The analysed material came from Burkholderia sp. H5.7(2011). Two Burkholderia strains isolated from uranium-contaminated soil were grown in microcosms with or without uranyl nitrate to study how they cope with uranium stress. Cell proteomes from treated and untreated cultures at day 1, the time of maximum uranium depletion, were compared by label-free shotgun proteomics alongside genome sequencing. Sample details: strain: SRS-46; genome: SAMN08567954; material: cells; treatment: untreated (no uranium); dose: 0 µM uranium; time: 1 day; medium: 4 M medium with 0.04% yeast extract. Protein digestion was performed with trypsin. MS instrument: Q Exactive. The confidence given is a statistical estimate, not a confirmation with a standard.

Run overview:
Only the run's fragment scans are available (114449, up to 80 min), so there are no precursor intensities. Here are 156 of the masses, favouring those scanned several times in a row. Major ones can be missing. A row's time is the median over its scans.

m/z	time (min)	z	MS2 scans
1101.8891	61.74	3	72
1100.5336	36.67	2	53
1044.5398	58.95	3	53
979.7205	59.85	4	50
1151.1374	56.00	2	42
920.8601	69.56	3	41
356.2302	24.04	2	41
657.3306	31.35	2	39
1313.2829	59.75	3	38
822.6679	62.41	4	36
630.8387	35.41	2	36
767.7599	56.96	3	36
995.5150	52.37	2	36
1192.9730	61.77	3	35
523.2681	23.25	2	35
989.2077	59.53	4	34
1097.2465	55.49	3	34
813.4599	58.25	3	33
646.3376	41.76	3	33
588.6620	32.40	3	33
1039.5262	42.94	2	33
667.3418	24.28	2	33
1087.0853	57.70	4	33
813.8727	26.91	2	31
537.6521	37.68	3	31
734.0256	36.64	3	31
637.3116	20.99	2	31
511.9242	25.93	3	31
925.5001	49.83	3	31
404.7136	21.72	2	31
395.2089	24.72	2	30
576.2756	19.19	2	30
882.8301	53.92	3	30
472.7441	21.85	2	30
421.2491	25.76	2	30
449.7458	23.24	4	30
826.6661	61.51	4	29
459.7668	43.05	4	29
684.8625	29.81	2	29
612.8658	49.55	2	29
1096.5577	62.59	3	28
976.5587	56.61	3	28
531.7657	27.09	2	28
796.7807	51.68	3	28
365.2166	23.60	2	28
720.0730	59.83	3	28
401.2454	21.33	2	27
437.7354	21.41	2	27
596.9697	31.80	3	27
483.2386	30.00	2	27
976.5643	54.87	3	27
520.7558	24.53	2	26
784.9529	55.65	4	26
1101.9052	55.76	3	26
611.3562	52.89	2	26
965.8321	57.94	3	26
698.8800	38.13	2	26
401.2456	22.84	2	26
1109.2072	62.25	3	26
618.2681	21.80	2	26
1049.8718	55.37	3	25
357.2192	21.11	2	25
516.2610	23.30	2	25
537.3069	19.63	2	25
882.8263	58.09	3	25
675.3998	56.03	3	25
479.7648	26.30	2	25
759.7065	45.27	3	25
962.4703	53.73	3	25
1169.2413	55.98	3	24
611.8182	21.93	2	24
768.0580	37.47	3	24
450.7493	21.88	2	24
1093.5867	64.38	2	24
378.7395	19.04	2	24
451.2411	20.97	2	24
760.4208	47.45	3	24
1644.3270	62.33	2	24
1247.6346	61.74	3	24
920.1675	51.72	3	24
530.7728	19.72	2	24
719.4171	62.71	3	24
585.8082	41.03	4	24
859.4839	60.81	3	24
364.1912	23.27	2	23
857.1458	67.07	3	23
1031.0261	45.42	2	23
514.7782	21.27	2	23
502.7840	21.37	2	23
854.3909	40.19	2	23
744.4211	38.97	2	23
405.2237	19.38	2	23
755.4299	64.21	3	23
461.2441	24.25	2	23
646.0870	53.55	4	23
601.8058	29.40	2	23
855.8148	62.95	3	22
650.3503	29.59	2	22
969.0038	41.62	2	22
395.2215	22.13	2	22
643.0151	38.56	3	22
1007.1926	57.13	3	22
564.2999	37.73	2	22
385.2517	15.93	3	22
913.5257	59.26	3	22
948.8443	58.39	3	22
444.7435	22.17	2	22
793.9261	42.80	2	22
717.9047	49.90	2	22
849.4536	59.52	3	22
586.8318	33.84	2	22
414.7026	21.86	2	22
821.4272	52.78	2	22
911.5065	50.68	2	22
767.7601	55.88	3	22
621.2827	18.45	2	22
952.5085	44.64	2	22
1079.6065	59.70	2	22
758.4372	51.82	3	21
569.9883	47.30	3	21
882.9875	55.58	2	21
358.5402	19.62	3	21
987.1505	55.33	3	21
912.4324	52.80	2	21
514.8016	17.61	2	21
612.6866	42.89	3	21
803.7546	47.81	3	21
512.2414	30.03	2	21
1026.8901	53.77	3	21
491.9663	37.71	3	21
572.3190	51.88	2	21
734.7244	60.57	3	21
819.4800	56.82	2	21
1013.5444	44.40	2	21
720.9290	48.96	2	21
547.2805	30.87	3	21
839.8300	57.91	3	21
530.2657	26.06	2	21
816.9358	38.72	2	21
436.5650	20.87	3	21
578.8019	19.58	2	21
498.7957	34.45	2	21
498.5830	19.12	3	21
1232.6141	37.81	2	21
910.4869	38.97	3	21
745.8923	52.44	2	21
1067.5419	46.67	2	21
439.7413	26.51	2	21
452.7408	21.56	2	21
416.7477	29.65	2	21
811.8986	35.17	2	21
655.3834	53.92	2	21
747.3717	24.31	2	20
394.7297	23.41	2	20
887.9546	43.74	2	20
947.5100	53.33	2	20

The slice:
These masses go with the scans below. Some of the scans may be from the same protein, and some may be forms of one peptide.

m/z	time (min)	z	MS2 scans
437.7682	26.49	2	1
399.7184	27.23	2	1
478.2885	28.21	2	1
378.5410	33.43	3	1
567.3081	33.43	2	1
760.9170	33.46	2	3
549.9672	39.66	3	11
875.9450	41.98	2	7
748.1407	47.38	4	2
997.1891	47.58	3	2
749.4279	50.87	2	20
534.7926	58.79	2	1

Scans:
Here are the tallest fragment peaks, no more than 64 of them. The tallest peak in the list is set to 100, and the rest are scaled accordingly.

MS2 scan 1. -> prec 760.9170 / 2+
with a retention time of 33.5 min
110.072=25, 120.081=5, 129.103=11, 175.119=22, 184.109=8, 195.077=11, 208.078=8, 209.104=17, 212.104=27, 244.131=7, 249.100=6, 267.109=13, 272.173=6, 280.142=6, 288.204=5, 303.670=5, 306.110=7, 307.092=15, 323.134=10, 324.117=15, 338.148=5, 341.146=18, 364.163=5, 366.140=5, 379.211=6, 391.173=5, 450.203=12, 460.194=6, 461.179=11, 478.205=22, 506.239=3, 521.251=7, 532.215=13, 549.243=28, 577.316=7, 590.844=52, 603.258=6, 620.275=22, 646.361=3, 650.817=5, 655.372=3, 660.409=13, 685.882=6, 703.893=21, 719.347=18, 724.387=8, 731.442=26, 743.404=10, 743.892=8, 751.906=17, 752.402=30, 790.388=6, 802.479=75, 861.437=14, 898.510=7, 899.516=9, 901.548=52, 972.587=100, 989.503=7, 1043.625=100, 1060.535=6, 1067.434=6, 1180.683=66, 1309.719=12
Ions assigned:
imm. H 110.07
y1 175.12
a2 184.11
b2-NH3 195.08
int HA 209.10
b2 212.10
int AAT 244.13
int EH-H2O 249.10
int EH 267.11
int HAA 280.14
y2 288.20
b3-H2O 323.13
b3-NH3 324.12
int EHA 338.15
b3 341.15
int PEH 364.16
int HAAV 379.21
b4-H2O 460.19
b4-NH3 461.18
b4 478.21
int PEHAA 506.24
a5 521.25
b5-NH3 532.22
b5 549.24
y12 2+ 590.84
b6-NH3 603.26
b6 620.28
y13-H2O 2+ 646.36
y13 2+ 655.37
y6 660.41
y14 2+ 703.89
b7 719.35
y7 731.44
parent-H2O 2+ 751.91
parent-NH3 2+ 752.40
b8 790.39
y8 802.48
y9 901.55
y10 972.59
y11 1043.63
y12 1180.68
y13 1309.72
Best candidate: NPEHAAVAATTGILR
P(correct): 0.99
From: Protease HtpX homolog (htpX, A0A0J5X129, Burkholderia cepacia)

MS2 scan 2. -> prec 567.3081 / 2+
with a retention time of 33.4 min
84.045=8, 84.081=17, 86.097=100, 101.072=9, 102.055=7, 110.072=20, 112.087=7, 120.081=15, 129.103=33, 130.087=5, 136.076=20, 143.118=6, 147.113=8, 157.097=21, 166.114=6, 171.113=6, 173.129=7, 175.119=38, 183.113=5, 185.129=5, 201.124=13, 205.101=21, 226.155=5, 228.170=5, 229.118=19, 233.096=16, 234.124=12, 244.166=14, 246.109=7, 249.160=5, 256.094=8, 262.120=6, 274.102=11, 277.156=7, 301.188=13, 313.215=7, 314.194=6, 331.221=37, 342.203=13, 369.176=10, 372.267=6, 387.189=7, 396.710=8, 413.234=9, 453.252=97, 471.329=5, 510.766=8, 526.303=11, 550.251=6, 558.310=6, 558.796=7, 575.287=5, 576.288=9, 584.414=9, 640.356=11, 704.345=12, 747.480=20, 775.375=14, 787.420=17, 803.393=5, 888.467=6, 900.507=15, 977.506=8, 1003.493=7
Ions assigned:
imm. Q-NH3 84.05
imm. L/I 86.10
imm. Q 101.07
imm. R-NH3 112.09
imm. F 120.08
y1 175.12
int LA 185.13
a2 201.12
b2 229.12
y2-NH3 314.19
y2 331.22
b3 342.20
y6 2+ 396.71
y7 2+ 453.25
y8 2+ 510.77
parent-NH3 2+ 558.80
y4-NH3 576.29
y5-NH3 704.35
b7 803.39
y7-NH3 888.47
y8-NH3 1003.49
Best candidate: LDLAQFDRR
P(correct): 0.99
From: Trehalose-6-phosphate synthase (WS90_20955, A0A124RUP3, Burkholderia cepacia)

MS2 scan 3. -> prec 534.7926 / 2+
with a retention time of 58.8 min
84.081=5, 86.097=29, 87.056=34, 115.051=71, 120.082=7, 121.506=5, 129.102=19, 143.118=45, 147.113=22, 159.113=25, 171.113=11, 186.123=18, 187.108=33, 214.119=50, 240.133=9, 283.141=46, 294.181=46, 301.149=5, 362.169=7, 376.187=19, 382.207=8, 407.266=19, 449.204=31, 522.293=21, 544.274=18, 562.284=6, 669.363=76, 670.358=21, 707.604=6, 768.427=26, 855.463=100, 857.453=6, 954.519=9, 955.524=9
Ions assigned:
imm. K-NH3 84.08
imm. L/I 86.10
a1 87.06
imm. F 120.08
y1-H2O 129.10
y1 147.11
int VS-CO 159.11
a2 186.12
int VS 187.11
b2 214.12
b3-H2O 283.14
y2 294.18
b3 301.15
int VFD 362.17
int FDL 376.19
b4-H2O 382.21
y3 407.27
int SVFD 449.20
y4 522.29
y5 669.36
y6 768.43
y7 855.46
y8 954.52
y8 isotope 955.52
Best candidate: NVSVFDLFK
P(correct): 0.99
From: L-serine dehydratase (DM43_106, A0AA88Z302, Burkholderia cepacia)

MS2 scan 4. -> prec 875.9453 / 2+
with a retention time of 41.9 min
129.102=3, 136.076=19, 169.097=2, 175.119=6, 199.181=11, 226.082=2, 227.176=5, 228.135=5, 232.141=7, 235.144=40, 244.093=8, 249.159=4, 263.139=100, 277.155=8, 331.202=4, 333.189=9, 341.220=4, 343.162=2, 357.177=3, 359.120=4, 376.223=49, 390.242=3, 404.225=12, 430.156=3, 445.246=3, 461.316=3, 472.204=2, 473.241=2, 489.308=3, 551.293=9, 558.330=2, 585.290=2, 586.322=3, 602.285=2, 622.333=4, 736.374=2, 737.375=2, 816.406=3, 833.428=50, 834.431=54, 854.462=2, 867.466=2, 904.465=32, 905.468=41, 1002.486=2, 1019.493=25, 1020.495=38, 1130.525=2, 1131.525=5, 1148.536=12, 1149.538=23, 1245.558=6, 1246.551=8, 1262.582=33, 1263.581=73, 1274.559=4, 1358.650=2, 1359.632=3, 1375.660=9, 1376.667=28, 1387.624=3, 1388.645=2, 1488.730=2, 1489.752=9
Ions assigned:
imm. Y 136.08
int AP 169.10
y1 175.12
int LI-CO 199.18
int NE-H2O 226.08
int LI 227.18
int IN 228.14
y2 232.14
a2 235.14
int NE 244.09
int YL-CO 249.16
b2 263.14
int YL 277.16
y3 333.19
int LIN 341.22
int INE 357.18
int NED 359.12
b3 376.22
int YLI 390.24
y4 404.23
int NEDA 430.16
a4 461.32
int INED 472.20
b4 489.31
y5 551.29
b5-NH3 586.32
y6 622.33
y7 736.37
y8-NH3 816.41
y8 833.43
y9 904.47
y10 1019.49
y11-H2O 1130.53
y11 1148.54
y12-NH3 1245.56
y12-NH3 isotope 1246.55
y12 1262.58
y13 1375.66
Best candidate: VYLINEDAPNAFATGR
P(correct): 0.99
From: Protease HtpX homolog (htpX, A0A0J5X129, Burkholderia cepacia)

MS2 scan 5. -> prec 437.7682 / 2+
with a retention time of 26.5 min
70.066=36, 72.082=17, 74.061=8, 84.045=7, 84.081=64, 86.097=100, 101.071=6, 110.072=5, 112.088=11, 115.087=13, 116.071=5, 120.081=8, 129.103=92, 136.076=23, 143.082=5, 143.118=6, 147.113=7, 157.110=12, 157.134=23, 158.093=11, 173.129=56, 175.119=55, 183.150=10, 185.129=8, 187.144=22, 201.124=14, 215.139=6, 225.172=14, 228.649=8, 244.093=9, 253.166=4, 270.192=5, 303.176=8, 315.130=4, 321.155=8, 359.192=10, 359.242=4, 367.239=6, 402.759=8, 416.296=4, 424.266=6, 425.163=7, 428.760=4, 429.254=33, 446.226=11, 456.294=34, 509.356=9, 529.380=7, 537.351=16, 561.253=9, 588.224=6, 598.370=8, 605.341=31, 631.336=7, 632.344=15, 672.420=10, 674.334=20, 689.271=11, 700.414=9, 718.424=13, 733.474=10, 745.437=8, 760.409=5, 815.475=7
Ions assigned:
imm. P 70.07
imm. L/I 86.10
imm. R-NH3 112.09
imm. Y 136.08
y1-H2O 157.11
y1-NH3 158.09
y1 175.12
b2-NH3 253.17
b2 270.19
y5 2+ 303.18
y2-NH3 321.16
b4 424.27
parent-H2O 2+ 428.76
parent-NH3 2+ 429.25
a5 509.36
b5 537.35
y5 605.34
a6 672.42
b6 700.41
y6 718.42
Best candidate: RLPGLYR
P(correct): 0.99
From: Trehalose-6-phosphate synthase (WS90_20955, A0A124RUP3, Burkholderia cepacia)

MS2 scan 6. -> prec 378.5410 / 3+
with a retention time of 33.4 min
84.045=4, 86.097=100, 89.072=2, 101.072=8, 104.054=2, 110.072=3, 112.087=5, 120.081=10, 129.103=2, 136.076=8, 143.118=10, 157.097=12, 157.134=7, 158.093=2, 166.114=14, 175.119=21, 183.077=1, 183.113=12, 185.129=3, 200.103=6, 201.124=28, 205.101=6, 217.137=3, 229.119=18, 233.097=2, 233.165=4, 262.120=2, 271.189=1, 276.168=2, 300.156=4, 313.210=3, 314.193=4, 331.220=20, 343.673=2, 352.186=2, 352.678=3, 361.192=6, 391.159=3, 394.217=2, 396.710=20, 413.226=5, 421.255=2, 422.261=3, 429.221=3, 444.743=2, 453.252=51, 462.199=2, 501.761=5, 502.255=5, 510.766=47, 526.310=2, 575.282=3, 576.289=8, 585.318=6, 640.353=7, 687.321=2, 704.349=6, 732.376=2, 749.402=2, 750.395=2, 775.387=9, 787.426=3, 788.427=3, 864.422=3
The same neutral mass as scan 2, in a different charge state and at about the same time. Recurring here: that scan's b2, y1, y2, y6 2+, y7 2+ and y8 2+.
Ions assigned:
imm. Q-NH3 84.05
imm. L/I 86.10
imm. Q 101.07
imm. R-NH3 112.09
imm. F 120.08
int LA-CO 157.13
y1-NH3 158.09
y2 2+ 166.11
y1 175.12
int LA 185.13
int AQ 200.10
a2 201.12
b2 229.12
int DLA 300.16
y2-H2O 313.21
y2-NH3 314.19
y2 331.22
y5-H2O 2+ 352.19
y5-NH3 2+ 352.68
y5 2+ 361.19
int QFD 391.16
y6 2+ 396.71
y3-NH3 429.22
y7-NH3 2+ 444.74
y7 2+ 453.25
int AQFD 462.20
y8-H2O 2+ 501.76
y8-NH3 2+ 502.26
y8 2+ 510.77
y4-NH3 576.29
y5-NH3 704.35
y6-NH3 775.39
Best candidate: LDLAQFDRR
P(correct): 0.99
From: Trehalose-6-phosphate synthase (WS90_20955, A0A124RUP3, Burkholderia cepacia)
Likely also present: TMLFNIHTR [z=3] - b2 233.10, y2 276.17, y3 413.23, y4 526.31, y5 640.35, y6 787.43

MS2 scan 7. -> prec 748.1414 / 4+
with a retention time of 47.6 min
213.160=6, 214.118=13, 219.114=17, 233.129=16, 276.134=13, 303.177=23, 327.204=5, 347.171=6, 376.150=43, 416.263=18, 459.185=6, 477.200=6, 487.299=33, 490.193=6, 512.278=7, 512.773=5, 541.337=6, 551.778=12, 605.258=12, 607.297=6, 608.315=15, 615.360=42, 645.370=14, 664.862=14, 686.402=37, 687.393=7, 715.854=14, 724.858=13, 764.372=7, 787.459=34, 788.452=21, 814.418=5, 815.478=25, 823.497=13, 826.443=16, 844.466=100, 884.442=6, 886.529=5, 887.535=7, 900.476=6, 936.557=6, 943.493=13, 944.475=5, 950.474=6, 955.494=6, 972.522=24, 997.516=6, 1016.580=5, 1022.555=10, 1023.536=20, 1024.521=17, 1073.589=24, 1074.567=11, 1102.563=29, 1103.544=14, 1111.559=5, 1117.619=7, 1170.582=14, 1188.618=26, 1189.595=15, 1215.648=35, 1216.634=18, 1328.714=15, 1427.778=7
Ions assigned:
int LV 213.16
int VN 214.12
b2 219.11
b3 276.13
y2 303.18
int LVN 327.20
b4 347.17
int PYD 376.15
y3 416.26
int PYDT 477.20
y4 487.30
int NPYD 490.19
b11 2+ 551.78
int PYDTQ 605.26
b12 2+ 608.32
y5 615.36
b13 2+ 664.86
y6 686.40
y13-H2O 2+ 715.85
y13 2+ 724.86
y8-H2O 826.44
y8 844.47
b18-NH3 2+ 950.47
y9-NH3 955.49
y9 972.52
y10 1073.59
b11 1102.56
y11-H2O 1170.58
y11 1188.62
b12 1215.65
b13 1328.71
b14 1427.78
Best candidate: FAGAAEQLKS(fo)ALLVNPYDTQGTAQAIQR
P(correct): 0.60
Close rivals: FAGAAEQLK(fo)SALLVNPYDTQGTAQAIQR - 0.15
Same sequence; the site is what is uncertain.
From: Trehalose-6-phosphate synthase (WS90_20955, A0A124RUP3, Burkholderia cepacia), if the peptide is right

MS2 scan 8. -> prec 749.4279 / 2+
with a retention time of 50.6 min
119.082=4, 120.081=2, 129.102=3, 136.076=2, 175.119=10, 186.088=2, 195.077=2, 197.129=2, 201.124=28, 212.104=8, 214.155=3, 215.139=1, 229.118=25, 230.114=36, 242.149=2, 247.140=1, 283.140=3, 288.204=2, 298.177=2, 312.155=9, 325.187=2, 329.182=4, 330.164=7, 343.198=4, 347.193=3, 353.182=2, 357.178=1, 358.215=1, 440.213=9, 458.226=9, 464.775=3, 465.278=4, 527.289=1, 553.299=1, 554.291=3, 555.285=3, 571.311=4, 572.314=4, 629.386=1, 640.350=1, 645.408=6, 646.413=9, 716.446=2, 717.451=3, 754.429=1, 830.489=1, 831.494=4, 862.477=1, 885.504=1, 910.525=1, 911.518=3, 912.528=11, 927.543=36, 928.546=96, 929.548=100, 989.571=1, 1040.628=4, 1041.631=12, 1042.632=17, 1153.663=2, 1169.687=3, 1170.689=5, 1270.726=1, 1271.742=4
Ions assigned: no assignments
Best candidate: unknown

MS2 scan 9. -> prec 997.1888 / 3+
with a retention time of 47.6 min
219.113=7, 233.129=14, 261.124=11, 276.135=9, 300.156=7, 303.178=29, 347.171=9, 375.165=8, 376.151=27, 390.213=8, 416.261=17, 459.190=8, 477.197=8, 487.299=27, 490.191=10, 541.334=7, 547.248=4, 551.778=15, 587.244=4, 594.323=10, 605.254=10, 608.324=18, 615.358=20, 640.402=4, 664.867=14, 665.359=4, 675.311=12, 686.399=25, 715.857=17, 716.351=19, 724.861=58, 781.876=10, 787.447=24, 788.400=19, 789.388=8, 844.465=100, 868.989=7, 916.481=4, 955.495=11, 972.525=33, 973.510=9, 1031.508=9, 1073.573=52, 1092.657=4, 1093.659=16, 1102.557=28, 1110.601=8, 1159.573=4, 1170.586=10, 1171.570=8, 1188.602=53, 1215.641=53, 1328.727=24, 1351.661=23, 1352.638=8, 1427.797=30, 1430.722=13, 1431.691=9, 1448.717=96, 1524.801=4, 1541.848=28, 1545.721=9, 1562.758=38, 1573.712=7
Ions assigned:
b2 219.11
int PY-CO 233.13
int PY 261.12
b3 276.14
int S(fo)AL 300.16
y2 303.18
b4 347.17
int NPY 375.17
int PYD 376.15
y3 416.26
int PYDT 477.20
y4 487.30
int NPYD 490.19
b6 547.25
b11 2+ 551.78
int PYDTQ 605.25
b12 2+ 608.32
y5 615.36
b13 2+ 664.87
b7 675.31
y6 686.40
y13-H2O 2+ 715.86
y13-NH3 2+ 716.35
y13 2+ 724.86
y14 2+ 781.88
y7 787.45
b8 788.40
y8 844.47
b9 916.48
y9-NH3 955.50
y9 972.53
b10 1031.51
y10 1073.57
b11 1102.56
y11-H2O 1170.59
y11-NH3 1171.57
y11 1188.60
b12 1215.64
b13 1328.73
y12 1351.66
b14 1427.80
y13-H2O 1430.72
y13-NH3 1431.69
y13 1448.72
b15-NH3 1524.80
b15 1541.85
y14-NH3 1545.72
y14 1562.76
Best candidate: FAGAAEQLKS(fo)ALLVNPYDTQGTAQAIQR
P(correct): 0.85
Close rivals: FAGAAEQLK(fo)SALLVNPYDTQGTAQAIQR - 0.05
Same sequence; the site is what is uncertain.
From: Trehalose-6-phosphate synthase (WS90_20955, A0A124RUP3, Burkholderia cepacia)

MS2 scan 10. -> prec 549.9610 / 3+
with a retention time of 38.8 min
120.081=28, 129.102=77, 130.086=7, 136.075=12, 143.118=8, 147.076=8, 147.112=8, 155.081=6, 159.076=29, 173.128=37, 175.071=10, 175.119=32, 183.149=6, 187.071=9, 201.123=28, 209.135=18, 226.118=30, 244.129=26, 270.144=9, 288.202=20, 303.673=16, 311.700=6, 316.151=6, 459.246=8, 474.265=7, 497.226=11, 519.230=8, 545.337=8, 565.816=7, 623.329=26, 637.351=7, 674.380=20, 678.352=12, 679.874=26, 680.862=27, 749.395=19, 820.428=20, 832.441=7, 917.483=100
Ions assigned: no assignments
Best candidate: unknown

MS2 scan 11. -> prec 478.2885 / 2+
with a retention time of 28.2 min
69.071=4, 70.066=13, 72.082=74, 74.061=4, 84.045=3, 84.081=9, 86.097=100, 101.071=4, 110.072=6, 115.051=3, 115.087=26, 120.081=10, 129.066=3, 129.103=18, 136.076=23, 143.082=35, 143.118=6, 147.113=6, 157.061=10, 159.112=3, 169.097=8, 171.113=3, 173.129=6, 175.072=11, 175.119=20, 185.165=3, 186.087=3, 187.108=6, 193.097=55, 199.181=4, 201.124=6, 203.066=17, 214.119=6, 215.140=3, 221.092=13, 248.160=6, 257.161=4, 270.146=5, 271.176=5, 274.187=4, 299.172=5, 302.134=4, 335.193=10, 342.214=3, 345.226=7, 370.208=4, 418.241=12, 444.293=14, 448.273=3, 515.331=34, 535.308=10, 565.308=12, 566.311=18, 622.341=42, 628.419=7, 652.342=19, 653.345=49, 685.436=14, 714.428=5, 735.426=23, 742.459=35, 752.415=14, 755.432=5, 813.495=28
Ions assigned:
imm. V 72.08
imm. L/I 86.10
int AG-CO 101.07
int GG 115.05
a2 115.09
int AG 129.07
b2 143.08
int GL-CO 143.12
int GL 171.11
y1 175.12
int AGG 186.09
b3 214.12
y2-NH3 257.16
y2 274.19
int AGGL 299.17
y3 345.23
y4 444.29
y5 515.33
y6 628.42
y7 685.44
y8 742.46
y9 813.50
Best candidate: AAAGGLAVAVR
P(correct): 0.99
From: a variant or close relative of Trehalose-6-phosphate synthase (WS90_20955, A0A124RUP3, Burkholderia cepacia)

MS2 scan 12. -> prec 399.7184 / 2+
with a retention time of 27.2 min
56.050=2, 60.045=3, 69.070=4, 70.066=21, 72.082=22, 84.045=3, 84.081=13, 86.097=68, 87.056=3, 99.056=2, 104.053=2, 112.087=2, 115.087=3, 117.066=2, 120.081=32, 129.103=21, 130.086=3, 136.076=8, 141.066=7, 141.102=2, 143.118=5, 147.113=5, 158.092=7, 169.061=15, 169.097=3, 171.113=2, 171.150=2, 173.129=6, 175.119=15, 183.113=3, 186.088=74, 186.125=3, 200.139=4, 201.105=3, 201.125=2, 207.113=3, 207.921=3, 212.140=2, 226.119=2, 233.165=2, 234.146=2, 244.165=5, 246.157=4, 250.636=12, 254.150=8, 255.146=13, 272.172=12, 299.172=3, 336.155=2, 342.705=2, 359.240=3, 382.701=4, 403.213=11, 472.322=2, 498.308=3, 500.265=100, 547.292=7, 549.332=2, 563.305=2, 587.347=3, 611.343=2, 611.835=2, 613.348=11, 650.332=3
Ions assigned:
imm. P 70.07
imm. L/I 86.10
imm. N 87.06
imm. M 104.05
imm. R-NH3 112.09
a2 158.09
b2-NH3 169.06
y1 175.12
b2 186.09
y4 2+ 250.64
y2-NH3 255.15
y2 272.17
b3 299.17
y3 403.21
y4 500.27
y5 613.35
Best candidate: ANLPMPR
P(correct): 0.95
From: Protease HtpX homolog (htpX, A0A0J5X129, Burkholderia cepacia)

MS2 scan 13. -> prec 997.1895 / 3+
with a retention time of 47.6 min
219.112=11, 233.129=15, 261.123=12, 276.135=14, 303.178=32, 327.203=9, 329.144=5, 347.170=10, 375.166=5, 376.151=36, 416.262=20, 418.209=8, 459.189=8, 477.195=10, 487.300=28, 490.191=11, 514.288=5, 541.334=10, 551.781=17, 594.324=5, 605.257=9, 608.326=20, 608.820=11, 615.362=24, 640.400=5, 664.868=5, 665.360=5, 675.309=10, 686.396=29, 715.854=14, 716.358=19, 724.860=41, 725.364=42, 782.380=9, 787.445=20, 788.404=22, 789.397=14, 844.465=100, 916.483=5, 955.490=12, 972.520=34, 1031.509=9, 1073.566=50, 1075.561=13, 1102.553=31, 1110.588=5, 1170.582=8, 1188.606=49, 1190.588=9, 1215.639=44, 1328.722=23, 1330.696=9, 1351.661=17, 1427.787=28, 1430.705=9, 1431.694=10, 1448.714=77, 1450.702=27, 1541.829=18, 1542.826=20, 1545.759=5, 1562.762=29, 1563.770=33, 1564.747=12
The same precursor as scan 9 and at about the same time. Recurring here: that scan's y8, y9, y10, y11, y12, y13, y13 2+ and y14.
Ions assigned:
b2 219.11
int PY-CO 233.13
int PY 261.12
b3 276.14
y2 303.18
int LVN 327.20
int AEQ 329.14
b4 347.17
int NPY 375.17
int PYD 376.15
y3 416.26
b5 418.21
int PYDT 477.20
y4 487.30
int NPYD 490.19
b11 2+ 551.78
int PYDTQ 605.26
b12 2+ 608.33
y5 615.36
b13 2+ 664.87
b7 675.31
y6 686.40
y13-H2O 2+ 715.85
y13-NH3 2+ 716.36
y13 2+ 724.86
y13 2+ isotope 725.36
y7 787.45
b8 788.40
y8 844.47
b9 916.48
y9-NH3 955.49
y9 972.52
b10 1031.51
y10 1073.57
b11 1102.55
y11-H2O 1170.58
y11 1188.61
b12 1215.64
b13 1328.72
y12 1351.66
b14 1427.79
y13-H2O 1430.71
y13-NH3 1431.69
y13 1448.71
b15 1541.83
b15 isotope 1542.83
y14 1562.76
y14 isotope 1563.77
Best candidate: FAGAAEQLKS(fo)ALLVNPYDTQGTAQAIQR
P(correct): 0.90
From: Trehalose-6-phosphate synthase (WS90_20955, A0A124RUP3, Burkholderia cepacia)

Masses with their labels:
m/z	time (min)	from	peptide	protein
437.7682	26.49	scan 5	RLPGLYR	Trehalose-6-phosphate synthase (A0A124RUP3)
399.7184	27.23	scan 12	ANLPMPR	htpX
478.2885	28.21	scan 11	AAAGGLAVAVR	a variant or close relative of Trehalose-6-phosphate synthase (A0A124RUP3)
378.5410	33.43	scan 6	LDLAQFDRR	Trehalose-6-phosphate synthase (A0A124RUP3)
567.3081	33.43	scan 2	LDLAQFDRR	Trehalose-6-phosphate synthase (A0A124RUP3)
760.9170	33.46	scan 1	NPEHAAVAATTGILR	htpX
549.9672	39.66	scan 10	unassigned	-
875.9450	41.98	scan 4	VYLINEDAPNAFATGR	htpX
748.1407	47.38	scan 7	FAGAAEQLKS(fo)ALLVNPYDTQGTAQAIQR (uncertain)	Trehalose-6-phosphate synthase (A0A124RUP3), if the peptide is right
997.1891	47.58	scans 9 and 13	FAGAAEQLKS(fo)ALLVNPYDTQGTAQAIQR	Trehalose-6-phosphate synthase (A0A124RUP3)
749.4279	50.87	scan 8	unassigned	-
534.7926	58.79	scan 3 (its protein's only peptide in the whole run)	NVSVFDLFK	L-serine dehydratase (A0AA88Z302) (rests on one peptide)

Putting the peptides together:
- Scans 1, 4 and 12: 3 peptides of Protease HtpX homolog (htpX, A0A0J5X129, Burkholderia cepacia). These scans cover residues 81-118 of its 285 residues.
- Scans 2, 5, 6, 9, 11 and 13: 4 peptides of Trehalose-6-phosphate synthase (WS90_20955, A0A124RUP3, Burkholderia cepacia) or of its close relatives. Scan 7 may belong here too.